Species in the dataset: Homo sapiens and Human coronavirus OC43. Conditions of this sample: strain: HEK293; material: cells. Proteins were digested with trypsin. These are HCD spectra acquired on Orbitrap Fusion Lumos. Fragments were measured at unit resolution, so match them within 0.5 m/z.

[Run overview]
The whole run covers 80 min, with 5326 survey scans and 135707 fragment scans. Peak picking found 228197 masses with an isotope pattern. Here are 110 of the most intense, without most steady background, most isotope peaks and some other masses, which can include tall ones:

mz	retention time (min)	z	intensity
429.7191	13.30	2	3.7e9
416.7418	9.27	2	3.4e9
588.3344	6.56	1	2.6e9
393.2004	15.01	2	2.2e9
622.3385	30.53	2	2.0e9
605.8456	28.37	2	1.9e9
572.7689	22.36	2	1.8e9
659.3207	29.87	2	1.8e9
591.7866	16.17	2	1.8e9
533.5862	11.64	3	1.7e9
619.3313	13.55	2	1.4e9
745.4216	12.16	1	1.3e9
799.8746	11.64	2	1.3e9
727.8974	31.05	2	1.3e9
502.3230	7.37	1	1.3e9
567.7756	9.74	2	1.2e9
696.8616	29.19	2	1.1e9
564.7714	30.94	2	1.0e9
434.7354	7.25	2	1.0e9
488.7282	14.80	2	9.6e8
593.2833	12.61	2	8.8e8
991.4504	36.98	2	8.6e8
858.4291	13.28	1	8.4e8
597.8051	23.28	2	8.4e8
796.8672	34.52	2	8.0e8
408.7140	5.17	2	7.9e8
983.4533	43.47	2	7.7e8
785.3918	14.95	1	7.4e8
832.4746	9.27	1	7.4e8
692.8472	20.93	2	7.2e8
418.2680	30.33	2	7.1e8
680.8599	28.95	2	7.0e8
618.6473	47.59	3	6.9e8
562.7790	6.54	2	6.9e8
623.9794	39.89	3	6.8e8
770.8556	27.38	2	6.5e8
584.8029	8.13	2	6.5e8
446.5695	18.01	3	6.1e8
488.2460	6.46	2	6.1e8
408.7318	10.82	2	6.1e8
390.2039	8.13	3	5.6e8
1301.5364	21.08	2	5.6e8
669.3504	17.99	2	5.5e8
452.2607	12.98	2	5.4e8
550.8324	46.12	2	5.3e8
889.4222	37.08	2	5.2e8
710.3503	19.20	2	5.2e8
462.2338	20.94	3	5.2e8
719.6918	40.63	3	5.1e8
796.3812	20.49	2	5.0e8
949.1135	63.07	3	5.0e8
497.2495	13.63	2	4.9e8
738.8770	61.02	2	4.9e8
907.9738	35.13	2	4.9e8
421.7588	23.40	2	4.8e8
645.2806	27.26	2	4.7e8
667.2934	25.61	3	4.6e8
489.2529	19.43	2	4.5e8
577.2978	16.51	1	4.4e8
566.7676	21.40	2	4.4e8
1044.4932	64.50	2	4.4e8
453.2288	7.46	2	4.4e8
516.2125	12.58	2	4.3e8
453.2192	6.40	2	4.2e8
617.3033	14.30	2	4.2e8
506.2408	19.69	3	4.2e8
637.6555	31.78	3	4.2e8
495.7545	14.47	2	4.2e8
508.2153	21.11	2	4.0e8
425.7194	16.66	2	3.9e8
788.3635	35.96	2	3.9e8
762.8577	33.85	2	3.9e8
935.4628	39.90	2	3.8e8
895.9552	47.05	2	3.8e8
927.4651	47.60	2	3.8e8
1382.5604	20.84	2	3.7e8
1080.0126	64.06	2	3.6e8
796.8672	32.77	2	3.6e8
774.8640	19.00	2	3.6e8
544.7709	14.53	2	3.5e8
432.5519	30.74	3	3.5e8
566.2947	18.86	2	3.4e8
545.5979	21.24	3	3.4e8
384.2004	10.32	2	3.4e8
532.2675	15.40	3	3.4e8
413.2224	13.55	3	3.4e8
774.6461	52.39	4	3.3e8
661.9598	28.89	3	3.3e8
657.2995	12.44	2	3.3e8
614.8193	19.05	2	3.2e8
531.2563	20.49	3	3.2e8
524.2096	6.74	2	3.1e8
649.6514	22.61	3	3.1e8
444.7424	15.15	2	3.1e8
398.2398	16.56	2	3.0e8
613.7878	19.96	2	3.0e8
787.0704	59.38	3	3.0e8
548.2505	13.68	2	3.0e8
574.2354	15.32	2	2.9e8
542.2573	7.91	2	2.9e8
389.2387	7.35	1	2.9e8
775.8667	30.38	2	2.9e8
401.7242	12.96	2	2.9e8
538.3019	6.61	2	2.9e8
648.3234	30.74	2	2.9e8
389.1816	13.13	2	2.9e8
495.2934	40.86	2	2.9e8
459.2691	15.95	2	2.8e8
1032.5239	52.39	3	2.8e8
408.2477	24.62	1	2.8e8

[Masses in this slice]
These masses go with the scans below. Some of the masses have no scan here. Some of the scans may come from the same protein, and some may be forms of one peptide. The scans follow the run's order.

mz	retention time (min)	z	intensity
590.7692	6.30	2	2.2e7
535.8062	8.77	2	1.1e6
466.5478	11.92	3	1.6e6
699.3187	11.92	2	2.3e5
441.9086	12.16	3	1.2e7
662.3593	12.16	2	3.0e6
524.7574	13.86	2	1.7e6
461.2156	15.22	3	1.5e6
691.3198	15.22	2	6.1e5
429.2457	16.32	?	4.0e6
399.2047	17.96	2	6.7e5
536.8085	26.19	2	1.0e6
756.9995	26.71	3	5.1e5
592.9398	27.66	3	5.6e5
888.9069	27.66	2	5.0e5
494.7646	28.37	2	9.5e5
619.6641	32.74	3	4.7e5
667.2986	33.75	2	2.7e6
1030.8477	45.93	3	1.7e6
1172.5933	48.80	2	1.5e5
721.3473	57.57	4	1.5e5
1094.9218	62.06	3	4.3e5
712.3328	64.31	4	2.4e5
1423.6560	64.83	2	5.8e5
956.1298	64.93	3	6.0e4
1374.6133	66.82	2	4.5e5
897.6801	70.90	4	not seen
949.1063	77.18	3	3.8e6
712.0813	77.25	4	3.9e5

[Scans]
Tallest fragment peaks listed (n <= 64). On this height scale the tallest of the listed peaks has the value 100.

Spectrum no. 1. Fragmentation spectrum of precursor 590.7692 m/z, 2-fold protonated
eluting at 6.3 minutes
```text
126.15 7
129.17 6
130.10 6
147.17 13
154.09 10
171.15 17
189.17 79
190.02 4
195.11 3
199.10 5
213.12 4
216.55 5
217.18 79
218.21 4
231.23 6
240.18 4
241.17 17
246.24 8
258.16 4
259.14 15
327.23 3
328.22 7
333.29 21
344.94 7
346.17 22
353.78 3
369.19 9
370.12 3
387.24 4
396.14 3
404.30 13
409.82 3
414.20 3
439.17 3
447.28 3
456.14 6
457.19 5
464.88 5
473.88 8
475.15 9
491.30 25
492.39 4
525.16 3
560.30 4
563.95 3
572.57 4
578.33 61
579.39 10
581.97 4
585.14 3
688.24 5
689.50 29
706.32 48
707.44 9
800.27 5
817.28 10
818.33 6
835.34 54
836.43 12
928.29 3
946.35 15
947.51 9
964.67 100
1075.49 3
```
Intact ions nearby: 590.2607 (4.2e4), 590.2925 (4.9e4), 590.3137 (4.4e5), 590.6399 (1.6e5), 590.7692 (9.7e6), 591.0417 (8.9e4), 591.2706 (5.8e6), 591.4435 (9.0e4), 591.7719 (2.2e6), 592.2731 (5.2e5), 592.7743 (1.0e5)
What it could be:
1. SEM[Oxidation]N[Deamidated]VQAAWK 75%
2. SEM[Oxidation]NVQ[Deamidated]AAWK 20%
The peaks do not settle the modification site.
Ion assignments (first sequence): 147.17 is y1, 333.29 is y2, 404.30 is y3, 475.15 is y4, 964.67 is y8, 217.18 is b2, 578.33 is b5, 706.32 is b6, 129.17 is y1-H2O, 130.10 is y1-NH3, 387.24 is y3-NH3, 1075.49 is y9-H2O, 199.10 is b2-H2O, 346.17 is b3-H2O, 560.30 is b5-H2O, 688.24 is b6-H2O, 189.17 is a2, 581.97 is precursor-H2O^2, 579.39 is b5 iso1, 707.44 is b6 iso1

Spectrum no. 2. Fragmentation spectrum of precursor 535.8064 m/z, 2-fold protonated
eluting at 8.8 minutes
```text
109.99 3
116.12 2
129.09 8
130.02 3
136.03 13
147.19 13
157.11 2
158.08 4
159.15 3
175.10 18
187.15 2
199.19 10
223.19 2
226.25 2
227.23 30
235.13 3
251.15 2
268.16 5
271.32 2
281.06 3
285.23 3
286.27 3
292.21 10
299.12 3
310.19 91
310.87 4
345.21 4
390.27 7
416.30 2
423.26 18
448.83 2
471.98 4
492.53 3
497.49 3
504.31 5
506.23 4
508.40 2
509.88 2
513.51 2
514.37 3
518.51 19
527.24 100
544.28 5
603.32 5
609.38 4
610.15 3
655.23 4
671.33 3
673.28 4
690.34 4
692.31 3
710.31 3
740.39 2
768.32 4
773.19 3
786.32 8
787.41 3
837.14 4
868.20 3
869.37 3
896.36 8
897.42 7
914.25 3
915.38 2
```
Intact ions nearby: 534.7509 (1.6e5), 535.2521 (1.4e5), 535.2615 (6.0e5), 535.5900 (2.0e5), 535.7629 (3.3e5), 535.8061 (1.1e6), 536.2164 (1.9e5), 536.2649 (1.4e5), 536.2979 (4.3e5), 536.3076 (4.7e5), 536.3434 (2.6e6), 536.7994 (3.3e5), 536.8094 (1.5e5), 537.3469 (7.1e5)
What it could be:
1. QRIEQLQR 99%
Ion assignments: 175.10 is y1, 416.30 is y3, 544.28 is y4, 673.28 is y5, 786.32 is y6, 896.36 is b7, 158.08 is y1-NH3, 740.39 is a6, 787.41 is y6 iso1

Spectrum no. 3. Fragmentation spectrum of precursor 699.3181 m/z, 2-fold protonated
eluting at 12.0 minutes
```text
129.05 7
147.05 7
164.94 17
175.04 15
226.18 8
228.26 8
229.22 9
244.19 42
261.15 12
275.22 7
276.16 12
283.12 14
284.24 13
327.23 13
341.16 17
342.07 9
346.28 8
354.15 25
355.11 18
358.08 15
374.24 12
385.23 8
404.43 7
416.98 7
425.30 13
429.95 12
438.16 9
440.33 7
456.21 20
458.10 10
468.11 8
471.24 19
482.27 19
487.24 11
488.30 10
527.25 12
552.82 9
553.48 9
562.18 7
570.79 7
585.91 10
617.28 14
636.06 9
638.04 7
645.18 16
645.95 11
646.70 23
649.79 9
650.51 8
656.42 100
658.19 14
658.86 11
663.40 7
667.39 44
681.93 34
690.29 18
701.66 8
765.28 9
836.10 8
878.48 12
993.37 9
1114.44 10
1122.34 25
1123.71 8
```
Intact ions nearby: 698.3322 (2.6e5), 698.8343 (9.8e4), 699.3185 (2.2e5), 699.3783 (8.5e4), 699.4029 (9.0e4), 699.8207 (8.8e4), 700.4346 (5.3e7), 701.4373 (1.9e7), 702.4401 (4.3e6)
What it could be:
1. M[Oxidation]QEDLC[Carbamidomethyl]HIAHK 99%
Ion assignments: 147.05 is y1, 468.11 is y4, 765.28 is y6, 878.48 is y7, 993.37 is y8, 1122.34 is y9, 276.16 is b2, 1114.44 is b9, 129.05 is y1-H2O, 690.29 is precursor-H2O^2

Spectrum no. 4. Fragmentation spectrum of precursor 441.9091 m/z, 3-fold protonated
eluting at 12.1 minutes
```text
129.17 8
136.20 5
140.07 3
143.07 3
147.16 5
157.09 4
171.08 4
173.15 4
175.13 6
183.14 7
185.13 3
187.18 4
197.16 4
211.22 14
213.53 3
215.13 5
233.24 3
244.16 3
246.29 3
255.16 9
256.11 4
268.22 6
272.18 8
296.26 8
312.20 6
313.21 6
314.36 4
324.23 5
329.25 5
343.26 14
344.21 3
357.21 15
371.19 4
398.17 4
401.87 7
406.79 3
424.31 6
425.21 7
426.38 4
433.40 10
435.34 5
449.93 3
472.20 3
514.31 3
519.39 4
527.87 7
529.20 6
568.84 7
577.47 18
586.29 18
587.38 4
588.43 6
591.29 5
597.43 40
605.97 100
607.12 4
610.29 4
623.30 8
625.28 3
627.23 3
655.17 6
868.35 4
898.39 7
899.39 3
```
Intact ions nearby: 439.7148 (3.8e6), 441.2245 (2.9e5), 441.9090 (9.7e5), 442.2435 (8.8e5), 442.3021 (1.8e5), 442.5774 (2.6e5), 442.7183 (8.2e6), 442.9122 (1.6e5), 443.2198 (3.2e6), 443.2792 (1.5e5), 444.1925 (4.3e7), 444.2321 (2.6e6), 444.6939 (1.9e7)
What it could be:
1. LGVRPSQGGEAPR 99%
Ion assignments: 175.13 is y1, 272.18 is y2, 343.26 is y3, 472.20 is y4, 529.20 is y5, 586.29 is y6, 898.39 is y9, 527.87 is y10^2, 577.47 is y11^2, 605.97 is y12^2, 171.08 is b2, 610.29 is b6, 157.09 is y1-H2O, 255.16 is y2-NH3, 587.38 is y6 iso1, 899.39 is y9 iso1

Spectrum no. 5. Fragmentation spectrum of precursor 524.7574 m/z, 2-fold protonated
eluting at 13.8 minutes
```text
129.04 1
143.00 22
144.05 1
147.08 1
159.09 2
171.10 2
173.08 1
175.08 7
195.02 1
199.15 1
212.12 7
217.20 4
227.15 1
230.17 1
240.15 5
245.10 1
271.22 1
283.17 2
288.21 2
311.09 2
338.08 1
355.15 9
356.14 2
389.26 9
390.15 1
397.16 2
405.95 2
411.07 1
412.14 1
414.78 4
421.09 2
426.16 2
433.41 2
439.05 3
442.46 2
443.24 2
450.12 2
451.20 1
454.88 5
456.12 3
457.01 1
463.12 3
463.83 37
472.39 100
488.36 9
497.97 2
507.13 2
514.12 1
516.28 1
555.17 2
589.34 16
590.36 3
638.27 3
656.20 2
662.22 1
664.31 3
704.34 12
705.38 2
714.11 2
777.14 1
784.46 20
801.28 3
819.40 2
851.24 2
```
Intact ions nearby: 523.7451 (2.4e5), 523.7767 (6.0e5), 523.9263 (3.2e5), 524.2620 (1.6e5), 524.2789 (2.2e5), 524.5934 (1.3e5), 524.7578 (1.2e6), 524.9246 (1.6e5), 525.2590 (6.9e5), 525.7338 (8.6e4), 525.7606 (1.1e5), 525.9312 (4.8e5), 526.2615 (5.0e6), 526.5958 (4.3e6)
What it could be:
1. GTADDMLAVR 90%
Ion assignments: 175.08 is y1, 589.34 is y5, 801.28 is y7-H2O, 212.12 is b3-H2O, 704.34 is y6 or b7, 590.36 is y5 iso1

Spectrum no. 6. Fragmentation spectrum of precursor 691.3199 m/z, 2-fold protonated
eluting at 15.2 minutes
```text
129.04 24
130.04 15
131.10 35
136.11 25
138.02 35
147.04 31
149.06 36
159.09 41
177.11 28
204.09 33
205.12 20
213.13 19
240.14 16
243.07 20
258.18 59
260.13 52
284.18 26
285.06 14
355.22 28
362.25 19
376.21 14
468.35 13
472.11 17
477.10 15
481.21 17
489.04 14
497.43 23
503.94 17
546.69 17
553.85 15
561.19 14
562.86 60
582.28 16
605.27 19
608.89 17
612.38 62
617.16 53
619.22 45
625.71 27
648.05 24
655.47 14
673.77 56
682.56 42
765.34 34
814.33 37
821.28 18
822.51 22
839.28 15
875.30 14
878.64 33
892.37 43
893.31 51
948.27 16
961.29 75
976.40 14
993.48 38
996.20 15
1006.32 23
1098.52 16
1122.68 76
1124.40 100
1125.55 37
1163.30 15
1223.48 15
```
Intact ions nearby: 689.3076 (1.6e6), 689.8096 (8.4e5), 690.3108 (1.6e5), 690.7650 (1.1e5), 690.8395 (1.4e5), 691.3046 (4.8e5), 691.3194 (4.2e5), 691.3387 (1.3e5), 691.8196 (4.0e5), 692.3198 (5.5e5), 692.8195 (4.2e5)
Relative to scan 3, this peptide measures about 16.00 Da lighter. The peaks in common include scan 3's y1, y4, y6, y7, y8 and y9. Moved by the same mass: scan 3's b2 to 260.13, b9 to 1098.52.
What it could be:
1. MQEDLC[Carbamidomethyl]HIAHK 99%
Ion assignments: 147.04 is y1, 284.18 is y2, 355.22 is y3, 468.35 is y4, 605.27 is y5, 765.34 is y6, 878.64 is y7, 993.48 is y8, 497.43 is y8^2, 1122.68 is y9, 625.71 is y10^2, 260.13 is b2, 503.94 is b4, 617.16 is b5, 1098.52 is b9, 129.04 is y1-H2O, 976.40 is y8-NH3, 243.07 is b2-NH3, 682.56 is precursor-H2O^2

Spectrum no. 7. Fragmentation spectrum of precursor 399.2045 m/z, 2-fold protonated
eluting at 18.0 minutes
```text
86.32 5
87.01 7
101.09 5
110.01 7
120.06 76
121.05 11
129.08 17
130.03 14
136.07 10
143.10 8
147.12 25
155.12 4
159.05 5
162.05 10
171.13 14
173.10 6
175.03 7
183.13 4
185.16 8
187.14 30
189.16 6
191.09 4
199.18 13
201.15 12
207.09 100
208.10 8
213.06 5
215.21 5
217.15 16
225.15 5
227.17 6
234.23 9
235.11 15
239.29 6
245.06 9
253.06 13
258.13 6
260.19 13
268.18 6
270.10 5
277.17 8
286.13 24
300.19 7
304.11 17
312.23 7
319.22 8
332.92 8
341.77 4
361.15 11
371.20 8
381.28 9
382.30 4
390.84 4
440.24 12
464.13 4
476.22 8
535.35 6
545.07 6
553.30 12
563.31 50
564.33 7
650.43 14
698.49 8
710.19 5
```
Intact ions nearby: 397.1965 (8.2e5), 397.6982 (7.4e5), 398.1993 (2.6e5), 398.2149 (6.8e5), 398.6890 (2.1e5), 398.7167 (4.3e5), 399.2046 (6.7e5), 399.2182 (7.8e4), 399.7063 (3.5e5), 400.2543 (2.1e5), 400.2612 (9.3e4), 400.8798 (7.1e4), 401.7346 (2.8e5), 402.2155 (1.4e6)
What it could be:
1. SFSDTLK 98%
Ion assignments: 147.12 is y1, 260.19 is y2, 361.15 is y3, 476.22 is y4, 563.31 is y5, 235.11 is b2, 129.08 is y1-H2O, 217.15 is b2-H2O, 304.11 is b3-H2O, 207.09 is a2, 120.06 is imm F, 564.33 is y5 iso1

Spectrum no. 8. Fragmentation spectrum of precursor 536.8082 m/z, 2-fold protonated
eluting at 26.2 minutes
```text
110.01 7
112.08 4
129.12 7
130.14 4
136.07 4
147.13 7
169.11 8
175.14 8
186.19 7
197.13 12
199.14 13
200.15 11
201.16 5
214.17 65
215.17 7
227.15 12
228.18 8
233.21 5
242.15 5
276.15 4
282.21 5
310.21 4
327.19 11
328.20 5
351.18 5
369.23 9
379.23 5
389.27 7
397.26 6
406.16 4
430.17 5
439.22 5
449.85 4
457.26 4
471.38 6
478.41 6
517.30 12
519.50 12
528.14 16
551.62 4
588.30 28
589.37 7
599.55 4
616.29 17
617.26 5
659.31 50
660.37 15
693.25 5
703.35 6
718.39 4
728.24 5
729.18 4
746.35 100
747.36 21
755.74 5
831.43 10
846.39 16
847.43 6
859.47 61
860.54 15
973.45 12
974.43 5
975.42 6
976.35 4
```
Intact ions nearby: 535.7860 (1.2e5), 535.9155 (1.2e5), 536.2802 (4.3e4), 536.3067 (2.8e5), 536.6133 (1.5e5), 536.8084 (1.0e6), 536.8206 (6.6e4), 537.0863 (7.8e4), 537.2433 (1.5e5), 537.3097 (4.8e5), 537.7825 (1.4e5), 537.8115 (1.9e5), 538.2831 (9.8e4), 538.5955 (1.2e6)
What it could be:
1. VNLSAAQTLR 99%
Ion assignments: 175.14 is y1, 389.27 is y3, 517.30 is y4, 588.30 is y5, 659.31 is y6, 746.35 is y7, 859.47 is y8, 973.45 is y9, 214.17 is b2, 327.19 is b3, 197.13 is b2-NH3, 310.21 is b3-NH3, 397.26 is b4-NH3, 186.19 is a2, 457.26 is a5, 589.37 is y5 iso1, 660.37 is y6 iso1, 747.36 is y7 iso1, 860.54 is y8 iso1, 974.43 is y9 iso1

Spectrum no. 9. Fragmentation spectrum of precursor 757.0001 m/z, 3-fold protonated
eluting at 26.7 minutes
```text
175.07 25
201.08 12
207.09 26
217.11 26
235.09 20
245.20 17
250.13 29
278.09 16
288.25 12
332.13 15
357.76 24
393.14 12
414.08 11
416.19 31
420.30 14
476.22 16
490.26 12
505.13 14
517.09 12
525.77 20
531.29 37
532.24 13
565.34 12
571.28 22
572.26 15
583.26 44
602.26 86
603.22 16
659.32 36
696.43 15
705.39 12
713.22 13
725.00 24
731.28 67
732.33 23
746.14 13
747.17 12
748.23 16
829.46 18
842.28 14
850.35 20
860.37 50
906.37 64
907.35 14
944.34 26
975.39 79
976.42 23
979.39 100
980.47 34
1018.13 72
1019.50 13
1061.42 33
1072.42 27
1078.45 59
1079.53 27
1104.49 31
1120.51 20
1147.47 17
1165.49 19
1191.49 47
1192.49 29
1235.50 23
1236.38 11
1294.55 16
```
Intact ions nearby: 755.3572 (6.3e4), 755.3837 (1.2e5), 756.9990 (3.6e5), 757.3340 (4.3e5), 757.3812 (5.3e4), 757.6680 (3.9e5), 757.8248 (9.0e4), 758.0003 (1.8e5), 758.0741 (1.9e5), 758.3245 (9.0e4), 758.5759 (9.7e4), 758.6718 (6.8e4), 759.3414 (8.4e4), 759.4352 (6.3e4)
What it could be:
1. FSSAARDDEVSEDEEADQLR 99%
Ion assignments: 175.07 is y1, 288.25 is y2, 416.19 is y3, 531.29 is y4, 602.26 is y5, 731.28 is y6, 860.37 is y7, 975.39 is y8, 1104.49 is y9, 1191.49 is y10, 1018.13 is y18^2, 1061.42 is y19^2, 235.09 is b2, 393.14 is b4, 850.35 is b8, 979.39 is b9, 490.26 is b9^2, 1078.45 is b10, 1165.49 is b11, 583.26 is b11^2, 1294.55 is b12, 705.39 is b13^2, 217.11 is b2-H2O, 1147.47 is b11-H2O, 696.43 is b13-H2O^2, 207.09 is a2, 532.24 is y4 iso1, 732.33 is y6 iso1, 976.42 is y8 iso1, 980.47 is b9 iso1, 1079.53 is b10 iso1, 1192.49 is y10 iso1

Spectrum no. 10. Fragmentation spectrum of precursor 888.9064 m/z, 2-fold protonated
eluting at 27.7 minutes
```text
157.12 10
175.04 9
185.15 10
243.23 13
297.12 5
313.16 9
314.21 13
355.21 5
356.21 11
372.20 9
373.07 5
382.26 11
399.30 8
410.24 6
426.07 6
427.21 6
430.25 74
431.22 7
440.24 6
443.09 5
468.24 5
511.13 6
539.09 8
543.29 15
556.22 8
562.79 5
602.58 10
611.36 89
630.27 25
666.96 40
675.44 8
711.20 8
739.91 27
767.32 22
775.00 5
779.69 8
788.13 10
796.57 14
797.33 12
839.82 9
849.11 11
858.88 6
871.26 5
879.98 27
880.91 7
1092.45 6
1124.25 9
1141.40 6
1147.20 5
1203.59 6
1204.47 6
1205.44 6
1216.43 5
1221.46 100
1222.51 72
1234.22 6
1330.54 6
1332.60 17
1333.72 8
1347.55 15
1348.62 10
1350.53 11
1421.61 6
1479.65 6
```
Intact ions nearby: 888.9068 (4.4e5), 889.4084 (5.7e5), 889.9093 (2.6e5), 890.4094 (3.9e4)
What it could be:
1. ALNGAEPNY[Phospho]HSLPSAR 99%
Ion assignments: 175.04 is y1, 430.25 is y4, 543.29 is y5, 630.27 is y6, 562.79 is y9^2, 1221.46 is y10, 611.36 is y10^2, 1350.53 is y11, 1421.61 is y12, 711.20 is y12^2, 739.91 is y13^2, 185.15 is b2, 356.21 is b4, 427.21 is b5, 556.22 is b6, 1347.55 is b12, 1203.59 is y10-H2O, 1332.60 is y11-H2O, 666.96 is y11-H2O^2, 410.24 is b5-NH3, 539.09 is b6-NH3, 1216.43 is b11-H2O, 1330.54 is b12-NH3, 399.30 is a5, 157.12 is a2 or y1-H2O, 767.32 is b8 or y7, 879.98 is precursor-H2O^2, 431.22 is y4 iso1, 1222.51 is y10 iso1, 1333.72 is y11-H2O iso1, 1348.62 is b12 iso1

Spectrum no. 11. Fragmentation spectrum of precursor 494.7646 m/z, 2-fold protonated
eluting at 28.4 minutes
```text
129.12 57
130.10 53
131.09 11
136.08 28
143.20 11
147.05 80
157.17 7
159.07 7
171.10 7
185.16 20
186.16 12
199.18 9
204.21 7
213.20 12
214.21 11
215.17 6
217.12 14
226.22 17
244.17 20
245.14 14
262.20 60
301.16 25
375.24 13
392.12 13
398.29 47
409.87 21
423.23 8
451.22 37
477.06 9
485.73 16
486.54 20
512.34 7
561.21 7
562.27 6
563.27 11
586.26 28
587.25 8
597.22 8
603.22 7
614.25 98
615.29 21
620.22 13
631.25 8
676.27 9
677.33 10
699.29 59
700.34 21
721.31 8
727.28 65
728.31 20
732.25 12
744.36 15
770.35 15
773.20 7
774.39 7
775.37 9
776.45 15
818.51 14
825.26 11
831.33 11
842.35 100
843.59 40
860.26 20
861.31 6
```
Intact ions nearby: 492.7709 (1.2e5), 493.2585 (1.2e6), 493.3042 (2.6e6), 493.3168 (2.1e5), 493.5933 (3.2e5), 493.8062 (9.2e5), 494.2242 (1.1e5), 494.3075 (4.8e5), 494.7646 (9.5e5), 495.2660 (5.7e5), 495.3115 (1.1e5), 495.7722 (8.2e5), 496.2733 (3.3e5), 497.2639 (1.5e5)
What it could be:
1. RFFYLDK 95%
Ion assignments: 147.05 is y1, 262.20 is y2, 375.24 is y3, 451.22 is b3, 614.25 is b4, 727.28 is b5, 842.35 is b6, 597.22 is b4-NH3, 825.26 is b6-NH3, 129.12 is a1, 423.23 is a3, 586.26 is a4, 485.73 is precursor-H2O^2, 136.08 is imm Y, 615.29 is b4 iso1, 728.31 is b5 iso1

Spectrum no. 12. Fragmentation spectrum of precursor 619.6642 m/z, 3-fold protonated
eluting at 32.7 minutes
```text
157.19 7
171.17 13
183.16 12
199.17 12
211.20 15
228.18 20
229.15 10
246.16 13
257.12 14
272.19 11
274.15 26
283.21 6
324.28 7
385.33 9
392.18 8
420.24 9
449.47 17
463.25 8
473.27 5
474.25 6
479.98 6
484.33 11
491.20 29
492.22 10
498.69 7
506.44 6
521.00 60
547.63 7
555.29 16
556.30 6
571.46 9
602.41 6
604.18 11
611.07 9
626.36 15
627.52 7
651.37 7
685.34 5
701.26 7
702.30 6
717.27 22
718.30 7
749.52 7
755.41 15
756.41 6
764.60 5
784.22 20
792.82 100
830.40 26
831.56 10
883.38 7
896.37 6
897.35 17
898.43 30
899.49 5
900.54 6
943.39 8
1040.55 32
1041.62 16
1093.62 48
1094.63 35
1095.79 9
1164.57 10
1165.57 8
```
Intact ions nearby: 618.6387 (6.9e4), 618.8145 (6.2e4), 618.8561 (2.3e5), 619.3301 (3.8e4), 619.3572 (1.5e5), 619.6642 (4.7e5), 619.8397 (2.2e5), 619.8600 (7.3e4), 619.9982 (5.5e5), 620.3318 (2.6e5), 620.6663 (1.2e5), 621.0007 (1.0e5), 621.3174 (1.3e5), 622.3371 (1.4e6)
What it could be:
1. LC[Carbamidomethyl]PANHAPLQEAAVIPR 99%
Ion assignments: 272.19 is y2, 385.33 is y3, 484.33 is y4, 555.29 is y5, 626.36 is y6, 755.41 is y7, 883.38 is y8, 498.69 is y9^2, 1093.62 is y10, 1164.57 is y11, 651.37 is y12^2, 792.82 is y15^2, 274.15 is b2, 157.19 is y1-H2O, 246.16 is a2, 627.52 is y6 iso1, 756.41 is y7 iso1, 1094.63 is y10 iso1, 1165.57 is y11 iso1

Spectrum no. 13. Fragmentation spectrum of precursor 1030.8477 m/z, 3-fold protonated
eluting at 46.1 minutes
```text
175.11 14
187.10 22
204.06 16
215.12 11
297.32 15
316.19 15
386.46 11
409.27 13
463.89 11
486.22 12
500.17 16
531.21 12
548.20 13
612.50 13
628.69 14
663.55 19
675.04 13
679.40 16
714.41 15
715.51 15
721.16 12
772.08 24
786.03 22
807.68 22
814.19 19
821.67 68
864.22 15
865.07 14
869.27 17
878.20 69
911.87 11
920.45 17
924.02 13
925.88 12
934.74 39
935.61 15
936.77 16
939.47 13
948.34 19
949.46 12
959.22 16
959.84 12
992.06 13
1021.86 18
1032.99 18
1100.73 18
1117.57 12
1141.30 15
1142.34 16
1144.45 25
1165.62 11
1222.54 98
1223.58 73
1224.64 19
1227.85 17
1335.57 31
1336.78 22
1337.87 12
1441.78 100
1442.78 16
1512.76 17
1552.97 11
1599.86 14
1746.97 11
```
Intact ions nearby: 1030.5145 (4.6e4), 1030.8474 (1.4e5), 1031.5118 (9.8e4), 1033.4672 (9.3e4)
What it could be: no confident match

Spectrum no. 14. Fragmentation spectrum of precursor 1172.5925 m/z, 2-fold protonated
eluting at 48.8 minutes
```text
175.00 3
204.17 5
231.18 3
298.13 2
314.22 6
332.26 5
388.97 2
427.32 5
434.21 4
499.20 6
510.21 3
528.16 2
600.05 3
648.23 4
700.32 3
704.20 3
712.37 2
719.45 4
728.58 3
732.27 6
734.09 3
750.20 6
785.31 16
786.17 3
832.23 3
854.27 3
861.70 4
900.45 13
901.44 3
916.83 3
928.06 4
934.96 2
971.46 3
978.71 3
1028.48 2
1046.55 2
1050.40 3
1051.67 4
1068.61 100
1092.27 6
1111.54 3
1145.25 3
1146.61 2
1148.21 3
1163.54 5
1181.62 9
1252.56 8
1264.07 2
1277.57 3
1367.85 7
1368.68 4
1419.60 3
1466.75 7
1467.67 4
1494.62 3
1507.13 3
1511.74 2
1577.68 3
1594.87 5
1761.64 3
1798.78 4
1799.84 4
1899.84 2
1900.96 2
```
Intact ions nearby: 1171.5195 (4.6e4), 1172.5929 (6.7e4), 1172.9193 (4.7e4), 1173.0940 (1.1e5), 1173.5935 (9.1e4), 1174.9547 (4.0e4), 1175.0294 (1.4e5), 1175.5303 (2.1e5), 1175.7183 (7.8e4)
What it could be:
1. TETITGFQVDAVPAN[Deamidated]GQTPIQR 70%
2. TETITGFQVDAVPANGQ[Deamidated]TPIQR 10%
3. TETITGFQVDAVPANGQTPIQ[Deamidated]R 10%
The peaks do not settle the modification site.
Ion assignments (first sequence): 175.00 is y1, 1181.62 is y11, 1252.56 is y12, 1367.85 is y13, 1466.75 is y14, 734.09 is y14^2, 1594.87 is y15, 1798.78 is y17, 900.45 is y17^2, 1899.84 is y18, 231.18 is b2, 332.26 is b3, 750.20 is b7, 314.22 is b3-H2O, 427.32 is b4-H2O, 528.16 is b5-H2O, 732.27 is b7-H2O, 1146.61 is b11-NH3, 1368.68 is y13 iso1, 1467.67 is y14 iso1, 1799.84 is y17 iso1

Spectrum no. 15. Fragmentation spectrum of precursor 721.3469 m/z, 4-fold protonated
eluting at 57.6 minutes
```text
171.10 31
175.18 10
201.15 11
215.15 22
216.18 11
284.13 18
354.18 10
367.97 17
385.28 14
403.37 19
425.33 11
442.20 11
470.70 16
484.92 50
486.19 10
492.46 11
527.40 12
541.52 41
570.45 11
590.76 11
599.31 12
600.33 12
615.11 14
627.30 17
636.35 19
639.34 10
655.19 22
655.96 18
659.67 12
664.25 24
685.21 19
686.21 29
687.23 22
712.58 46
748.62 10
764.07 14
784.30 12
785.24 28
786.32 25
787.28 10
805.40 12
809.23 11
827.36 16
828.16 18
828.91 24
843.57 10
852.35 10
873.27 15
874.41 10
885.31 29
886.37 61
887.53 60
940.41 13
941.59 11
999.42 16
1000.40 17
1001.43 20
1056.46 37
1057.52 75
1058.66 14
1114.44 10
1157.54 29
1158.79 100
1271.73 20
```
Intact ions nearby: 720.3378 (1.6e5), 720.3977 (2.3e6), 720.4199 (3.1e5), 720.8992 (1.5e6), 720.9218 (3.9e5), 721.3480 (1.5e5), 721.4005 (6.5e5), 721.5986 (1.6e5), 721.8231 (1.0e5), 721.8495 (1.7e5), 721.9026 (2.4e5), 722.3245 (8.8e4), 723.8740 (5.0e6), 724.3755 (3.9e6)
What it could be:
1. DLAHC[Carbamidomethyl]HAYLVEMSQLLQSM[Oxidation]DVLHR 99%
Ion assignments: 175.18 is y1, 425.33 is y3, 639.34 is y5, 873.27 is y7, 1001.43 is y8, 1114.44 is y9, 367.97 is b6^2, 805.40 is b7, 403.37 is b7^2, 484.92 is b8^2, 541.52 is b9^2, 201.15 is a2, 940.41 is a8, 874.41 is y7 iso1

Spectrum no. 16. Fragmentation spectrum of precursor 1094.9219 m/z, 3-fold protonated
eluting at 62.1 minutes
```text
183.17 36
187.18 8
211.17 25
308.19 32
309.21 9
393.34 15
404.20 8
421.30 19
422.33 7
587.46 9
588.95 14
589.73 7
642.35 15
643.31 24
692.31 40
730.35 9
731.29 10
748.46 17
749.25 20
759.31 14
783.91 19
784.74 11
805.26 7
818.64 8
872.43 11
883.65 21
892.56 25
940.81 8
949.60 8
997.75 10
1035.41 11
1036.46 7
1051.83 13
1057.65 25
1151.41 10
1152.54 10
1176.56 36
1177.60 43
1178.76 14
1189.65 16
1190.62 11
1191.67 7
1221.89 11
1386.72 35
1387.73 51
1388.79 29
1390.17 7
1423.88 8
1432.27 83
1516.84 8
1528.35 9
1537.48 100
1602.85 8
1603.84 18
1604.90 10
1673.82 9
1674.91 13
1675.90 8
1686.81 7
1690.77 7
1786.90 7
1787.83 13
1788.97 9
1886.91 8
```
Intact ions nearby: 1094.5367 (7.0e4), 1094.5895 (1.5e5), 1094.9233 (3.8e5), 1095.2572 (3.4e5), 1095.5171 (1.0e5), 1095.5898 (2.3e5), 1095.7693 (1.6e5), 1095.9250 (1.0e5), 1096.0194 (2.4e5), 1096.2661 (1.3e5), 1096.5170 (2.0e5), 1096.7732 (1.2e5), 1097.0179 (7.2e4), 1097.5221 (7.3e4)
What it could be:
1. LPPLPSLTSQPHQVLASEPIPFSDLQQVSR at M+1 80%
Ion assignments: 730.35 is y6, 1176.56 is y10, 588.95 is y10^2, 1386.72 is y12, 1602.85 is y14, 1673.82 is y15, 1786.90 is y16, 211.17 is b2, 308.19 is b3, 421.30 is b4, 748.46 is b14^2, 805.26 is b15^2, 404.20 is b4-NH3, 183.17 is a2, 393.34 is a4, 422.33 is b4 iso1

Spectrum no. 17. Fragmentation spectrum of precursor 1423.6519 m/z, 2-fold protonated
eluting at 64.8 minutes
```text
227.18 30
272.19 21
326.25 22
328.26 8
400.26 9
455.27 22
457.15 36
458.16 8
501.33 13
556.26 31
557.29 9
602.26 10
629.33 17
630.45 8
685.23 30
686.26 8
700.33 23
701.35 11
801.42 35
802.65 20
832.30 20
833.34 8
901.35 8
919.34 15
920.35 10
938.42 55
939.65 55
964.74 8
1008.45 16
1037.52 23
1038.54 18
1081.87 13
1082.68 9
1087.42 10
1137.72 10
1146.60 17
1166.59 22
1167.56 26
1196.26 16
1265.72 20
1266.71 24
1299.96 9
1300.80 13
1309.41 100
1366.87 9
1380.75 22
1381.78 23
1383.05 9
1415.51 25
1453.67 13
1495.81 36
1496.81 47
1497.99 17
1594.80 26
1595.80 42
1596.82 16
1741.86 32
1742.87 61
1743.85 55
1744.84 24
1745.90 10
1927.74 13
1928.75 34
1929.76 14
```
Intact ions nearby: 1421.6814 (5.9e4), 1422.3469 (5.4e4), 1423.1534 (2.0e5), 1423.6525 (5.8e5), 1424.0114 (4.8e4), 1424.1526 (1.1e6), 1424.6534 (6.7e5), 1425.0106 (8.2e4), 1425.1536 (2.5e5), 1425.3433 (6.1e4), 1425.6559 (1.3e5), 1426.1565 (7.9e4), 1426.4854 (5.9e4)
What it could be:
1. DDPEVQ[Deamidated]FSWFVDDVEVHTAQTQPR 95%
Ion assignments: 272.19 is y2, 400.26 is y3, 501.33 is y4, 629.33 is y5, 700.33 is y6, 801.42 is y7, 938.42 is y8, 1037.52 is y9, 1166.59 is y10, 1265.72 is y11, 1380.75 is y12, 1495.81 is y13, 1594.80 is y14, 1741.86 is y15, 964.74 is y16^2, 1008.45 is y17^2, 328.26 is b3, 457.15 is b4, 556.26 is b5, 685.23 is b6, 832.30 is b7, 919.34 is b8, 901.35 is b8-H2O, 1087.42 is b9-H2O, 458.16 is b4 iso1, 557.29 is b5 iso1, 630.45 is y5 iso1, 686.26 is b6 iso1, 701.35 is y6 iso1, 833.34 is b7 iso1, 920.35 is b8 iso1, 1038.54 is y9 iso1, 1381.78 is y12 iso1

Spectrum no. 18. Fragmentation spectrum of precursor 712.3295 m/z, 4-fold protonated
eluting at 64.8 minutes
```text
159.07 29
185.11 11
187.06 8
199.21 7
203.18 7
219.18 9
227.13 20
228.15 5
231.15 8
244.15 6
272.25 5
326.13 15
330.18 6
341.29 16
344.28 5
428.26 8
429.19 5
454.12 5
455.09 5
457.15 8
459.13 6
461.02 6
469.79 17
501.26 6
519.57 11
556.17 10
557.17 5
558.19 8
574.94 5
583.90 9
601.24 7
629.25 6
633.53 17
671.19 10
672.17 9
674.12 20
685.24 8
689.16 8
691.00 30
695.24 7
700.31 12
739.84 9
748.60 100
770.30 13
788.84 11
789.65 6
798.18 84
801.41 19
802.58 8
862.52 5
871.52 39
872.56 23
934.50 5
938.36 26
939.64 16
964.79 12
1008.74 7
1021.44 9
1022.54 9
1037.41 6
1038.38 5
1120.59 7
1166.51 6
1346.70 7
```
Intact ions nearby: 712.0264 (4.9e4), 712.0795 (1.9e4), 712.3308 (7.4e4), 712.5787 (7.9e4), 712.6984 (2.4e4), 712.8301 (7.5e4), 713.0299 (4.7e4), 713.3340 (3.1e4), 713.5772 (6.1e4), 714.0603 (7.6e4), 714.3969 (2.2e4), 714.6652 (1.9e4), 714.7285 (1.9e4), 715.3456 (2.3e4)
Same neutral mass as scan 17, at another charge and at about the same time. Shared peaks include scan 17's y4, y5, y6, y7, y8, y9, y10 and y16^2.
What it could be:
1. DDPEVQ[Deamidated]FSWFVDDVEVHTAQTQPR 50%
2. DDPEVQFSWFVDDVEVHTAQTQPR at M+1 40%
The 1 Da shift has two readings: isotope or deamidation.
Ion assignments (first sequence): 272.25 is y2, 501.26 is y4, 629.25 is y5, 700.31 is y6, 801.41 is y7, 938.36 is y8, 469.79 is y8^2, 1037.41 is y9, 519.57 is y9^2, 1166.51 is y10, 583.90 is y10^2, 633.53 is y11^2, 691.00 is y12^2, 748.60 is y13^2, 798.18 is y14^2, 871.52 is y15^2, 964.79 is y16^2, 231.15 is b2, 457.15 is b4, 556.17 is b5, 685.24 is b6, 788.84 is y14-H2O^2, 862.52 is y15-H2O^2, 739.84 is y13-NH3^2 or y13-H2O^2, 159.07 is imm W, 557.17 is b5 iso1, 802.58 is y7 iso1, 1038.38 is y9 iso1

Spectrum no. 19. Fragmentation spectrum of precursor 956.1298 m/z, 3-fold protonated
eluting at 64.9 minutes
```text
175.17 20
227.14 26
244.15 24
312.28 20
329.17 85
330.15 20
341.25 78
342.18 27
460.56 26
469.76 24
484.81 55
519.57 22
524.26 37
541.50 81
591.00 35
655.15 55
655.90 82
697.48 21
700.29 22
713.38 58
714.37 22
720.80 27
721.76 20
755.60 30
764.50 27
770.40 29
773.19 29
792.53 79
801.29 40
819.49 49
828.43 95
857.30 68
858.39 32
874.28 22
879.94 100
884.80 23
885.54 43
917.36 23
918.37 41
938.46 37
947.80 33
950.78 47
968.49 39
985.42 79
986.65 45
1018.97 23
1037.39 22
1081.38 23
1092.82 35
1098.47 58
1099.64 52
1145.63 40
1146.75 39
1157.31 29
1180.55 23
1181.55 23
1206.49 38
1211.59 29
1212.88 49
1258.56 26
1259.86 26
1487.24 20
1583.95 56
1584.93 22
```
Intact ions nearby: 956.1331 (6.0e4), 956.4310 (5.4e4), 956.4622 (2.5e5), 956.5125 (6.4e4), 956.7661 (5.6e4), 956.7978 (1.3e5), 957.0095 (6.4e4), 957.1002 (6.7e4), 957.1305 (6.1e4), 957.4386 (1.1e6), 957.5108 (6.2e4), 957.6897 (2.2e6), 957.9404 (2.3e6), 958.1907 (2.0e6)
Relative to scan 15, the neutral mass is about 15.99 Da lighter. Shared peaks include scan 15's b8^2, b9^2 and y1. Shifted by that mass: that scan's y7 to 857.30, y8 to 985.42, y9 to 1098.47.
What it could be:
1. DLAHC[Carbamidomethyl]HAYLVEMSQLLQSMDVLHR 99%
Ion assignments: 175.17 is y1, 312.28 is y2, 524.26 is y4, 770.40 is y6, 857.30 is y7, 985.42 is y8, 1098.47 is y9, 1211.59 is y10, 968.49 is b8, 484.81 is b8^2, 1081.38 is b9, 541.50 is b9^2, 1180.55 is b10, 591.00 is b10^2, 655.15 is b11^2, 720.80 is b12^2, 764.50 is b13^2, 828.43 is b14^2, 884.80 is b15^2, 755.60 is b13-H2O^2, 819.49 is b14-H2O^2, 858.39 is y7 iso1

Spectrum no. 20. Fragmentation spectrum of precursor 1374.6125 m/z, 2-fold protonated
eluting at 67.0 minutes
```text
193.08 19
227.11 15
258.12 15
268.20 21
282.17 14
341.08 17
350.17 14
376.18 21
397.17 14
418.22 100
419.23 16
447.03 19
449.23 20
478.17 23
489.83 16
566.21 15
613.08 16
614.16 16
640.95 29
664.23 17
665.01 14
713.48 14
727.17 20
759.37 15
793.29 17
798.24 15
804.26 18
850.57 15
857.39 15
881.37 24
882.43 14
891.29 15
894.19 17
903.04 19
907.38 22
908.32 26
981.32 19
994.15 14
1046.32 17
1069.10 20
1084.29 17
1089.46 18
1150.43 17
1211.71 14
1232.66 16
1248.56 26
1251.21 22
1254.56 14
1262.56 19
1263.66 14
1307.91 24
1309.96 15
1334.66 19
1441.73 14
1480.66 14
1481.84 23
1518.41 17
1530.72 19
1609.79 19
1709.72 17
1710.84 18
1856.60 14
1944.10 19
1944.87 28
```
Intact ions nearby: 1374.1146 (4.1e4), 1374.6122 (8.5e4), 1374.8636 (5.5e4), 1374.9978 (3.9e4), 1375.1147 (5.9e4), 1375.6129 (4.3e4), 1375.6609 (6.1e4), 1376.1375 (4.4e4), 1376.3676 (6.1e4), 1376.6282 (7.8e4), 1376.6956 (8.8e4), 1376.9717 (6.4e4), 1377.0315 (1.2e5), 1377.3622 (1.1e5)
What it could be:
1. GYEQYYSFTQFALELN[Deamidated]EMDPSSK 60%
2. GYEQYYSFTQFALELNEMDPSSK at M+1 25%
The 1 Da shift has two readings: isotope or deamidation.
Ion assignments (first sequence): 418.22 is y4, 664.23 is y6, 793.29 is y7, 908.32 is y8, 1150.43 is y10, 1334.66 is y12, 1609.79 is y14, 1944.87 is y17, 350.17 is b3, 478.17 is b4, 804.26 is b6, 1709.72 is b14-H2O, 193.08 is a2, 891.29 is b7 or y8-NH3, 419.23 is y4 iso1

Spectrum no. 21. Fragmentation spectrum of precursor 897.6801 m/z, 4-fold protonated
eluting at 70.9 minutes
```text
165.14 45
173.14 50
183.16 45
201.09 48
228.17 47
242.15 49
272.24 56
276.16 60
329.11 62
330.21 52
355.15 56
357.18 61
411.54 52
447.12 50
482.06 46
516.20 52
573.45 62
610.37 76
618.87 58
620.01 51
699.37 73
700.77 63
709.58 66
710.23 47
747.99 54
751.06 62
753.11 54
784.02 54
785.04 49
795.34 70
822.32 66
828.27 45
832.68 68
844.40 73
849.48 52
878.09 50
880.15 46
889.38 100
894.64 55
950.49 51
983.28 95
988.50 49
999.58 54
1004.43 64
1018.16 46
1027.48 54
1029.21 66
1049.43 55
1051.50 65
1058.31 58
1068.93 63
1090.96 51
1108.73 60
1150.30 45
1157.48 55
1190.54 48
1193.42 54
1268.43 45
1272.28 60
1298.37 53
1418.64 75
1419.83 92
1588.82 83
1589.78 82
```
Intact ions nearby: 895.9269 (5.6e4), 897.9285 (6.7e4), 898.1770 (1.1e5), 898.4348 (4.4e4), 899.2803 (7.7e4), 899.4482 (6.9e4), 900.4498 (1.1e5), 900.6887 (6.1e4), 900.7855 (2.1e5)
What it could be: unassigned

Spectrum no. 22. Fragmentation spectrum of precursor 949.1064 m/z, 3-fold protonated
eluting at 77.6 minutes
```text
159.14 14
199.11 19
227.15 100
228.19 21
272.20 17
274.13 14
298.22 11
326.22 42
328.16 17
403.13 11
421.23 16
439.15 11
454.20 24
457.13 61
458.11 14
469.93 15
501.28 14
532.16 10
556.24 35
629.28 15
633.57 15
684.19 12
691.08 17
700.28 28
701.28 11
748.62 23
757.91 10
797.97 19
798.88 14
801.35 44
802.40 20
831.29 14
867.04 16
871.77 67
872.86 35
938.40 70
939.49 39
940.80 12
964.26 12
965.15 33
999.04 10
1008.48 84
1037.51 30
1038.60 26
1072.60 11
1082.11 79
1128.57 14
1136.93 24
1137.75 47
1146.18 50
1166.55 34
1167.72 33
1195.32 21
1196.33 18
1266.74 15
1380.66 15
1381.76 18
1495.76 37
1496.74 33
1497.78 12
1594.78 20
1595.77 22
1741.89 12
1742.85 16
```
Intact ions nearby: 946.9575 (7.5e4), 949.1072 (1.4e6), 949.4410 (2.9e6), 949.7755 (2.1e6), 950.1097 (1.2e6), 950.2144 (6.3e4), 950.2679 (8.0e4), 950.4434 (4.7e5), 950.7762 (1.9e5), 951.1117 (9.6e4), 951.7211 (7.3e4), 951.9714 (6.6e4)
Against scan 17, this peptide measures about 0.99 Da lighter. Shared peaks include that scan's y9, y10, y12, y13, y14, y15, y16^2 and y17^2.
What it could be:
1. DDPEVQFSWFVDDVEVHTAQTQPR 99%
Ion assignments: 272.20 is y2, 501.28 is y4, 629.28 is y5, 700.28 is y6, 801.35 is y7, 938.40 is y8, 469.93 is y8^2, 1037.51 is y9, 1166.55 is y10, 633.57 is y11^2, 1380.66 is y12, 691.08 is y12^2, 1495.76 is y13, 748.62 is y13^2, 1594.78 is y14, 797.97 is y14^2, 1741.89 is y15, 871.77 is y15^2, 964.26 is y16^2, 1008.48 is y17^2, 1195.32 is y20^2, 328.16 is b3, 457.13 is b4, 556.24 is b5, 684.19 is b6, 831.29 is b7, 999.04 is y17-H2O^2, 1072.60 is y18-H2O^2, 439.15 is b4-H2O, 159.14 is imm W, 458.11 is b4 iso1, 701.28 is y6 iso1, 802.40 is y7 iso1, 939.49 is y8 iso1, 1496.74 is y13 iso1, 1595.77 is y14 iso1, 1742.85 is y15 iso1

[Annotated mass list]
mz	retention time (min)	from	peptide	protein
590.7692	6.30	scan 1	SEM[Oxidation]N[Deamidated]VQAAWK (site uncertain)	PCSK6
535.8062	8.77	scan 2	QRIEQLQR	OSBPL3
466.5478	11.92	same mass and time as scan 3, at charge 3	M[Oxidation]QEDLC[Carbamidomethyl]HIAHK	OSBPL3
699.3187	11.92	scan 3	M[Oxidation]QEDLC[Carbamidomethyl]HIAHK	OSBPL3
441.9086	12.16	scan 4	LGVRPSQGGEAPR	FN1
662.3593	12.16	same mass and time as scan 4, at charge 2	LGVRPSQGGEAPR	FN1
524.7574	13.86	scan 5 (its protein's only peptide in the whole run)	GTADDMLAVR	ARHGAP23 (rests on one peptide)
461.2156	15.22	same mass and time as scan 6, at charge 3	MQEDLC[Carbamidomethyl]HIAHK	OSBPL3
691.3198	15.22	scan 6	MQEDLC[Carbamidomethyl]HIAHK	OSBPL3
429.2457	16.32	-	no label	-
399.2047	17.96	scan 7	SFSDTLK	PDCD10
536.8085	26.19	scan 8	VNLSAAQTLR	PDCD10
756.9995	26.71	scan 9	FSSAARDDEVSEDEEADQLR	TYSND1
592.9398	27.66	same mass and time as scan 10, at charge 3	ALNGAEPNY[Phospho]HSLPSAR	LAMTOR1
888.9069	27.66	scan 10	ALNGAEPNY[Phospho]HSLPSAR	LAMTOR1
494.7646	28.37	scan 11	RFFYLDK	OSBPL3
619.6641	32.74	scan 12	LC[Carbamidomethyl]PANHAPLQEAAVIPR	JUP
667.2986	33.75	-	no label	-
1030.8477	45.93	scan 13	no label	-
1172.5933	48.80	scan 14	TETITGFQVDAVPAN[Deamidated]GQTPIQR (site uncertain)	FN1
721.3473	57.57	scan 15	DLAHC[Carbamidomethyl]HAYLVEMSQLLQSM[Oxidation]DVLHR	OSBPL3
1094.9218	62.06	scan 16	LPPLPSLTSQPHQVLASEPIPFSDLQQVSR at M+1 (uncertain)	LAMTOR1, if the peptide is right
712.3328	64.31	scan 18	DDPEVQ[Deamidated]FSWFVDDVEVHTAQTQPR (uncertain)	-
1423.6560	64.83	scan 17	DDPEVQ[Deamidated]FSWFVDDVEVHTAQTQPR	-
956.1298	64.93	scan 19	DLAHC[Carbamidomethyl]HAYLVEMSQLLQSMDVLHR	OSBPL3
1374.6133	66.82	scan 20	GYEQYYSFTQFALELN[Deamidated]EMDPSSK (uncertain)	OSBPL3
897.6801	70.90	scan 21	no label	-
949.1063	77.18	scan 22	DDPEVQFSWFVDDVEVHTAQTQPR	-
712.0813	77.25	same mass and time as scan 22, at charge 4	DDPEVQFSWFVDDVEVHTAQTQPR	-

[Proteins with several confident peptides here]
- Scans 2, 3, 6, 11, 15, 19 and 20: 5 peptides of Oxysterol-binding protein-related protein 3 (OSBPL3, Q9H4L5). These scans cover residues 72-78, 225-248, 332-342, 778-800 and 830-837 of its 887 residues.
- Scans 4 and 14: 2 peptides of Fibronectin (FN1, P02751). These scans cover residues 1117-1129 and 1929-1950 of its 2477 residues.
- Scans 7 and 8: 2 peptides of Programmed cell death protein 10 (PDCD10, Q9BUL8). These scans cover residues 36-45 and 173-179 of its 212 residues.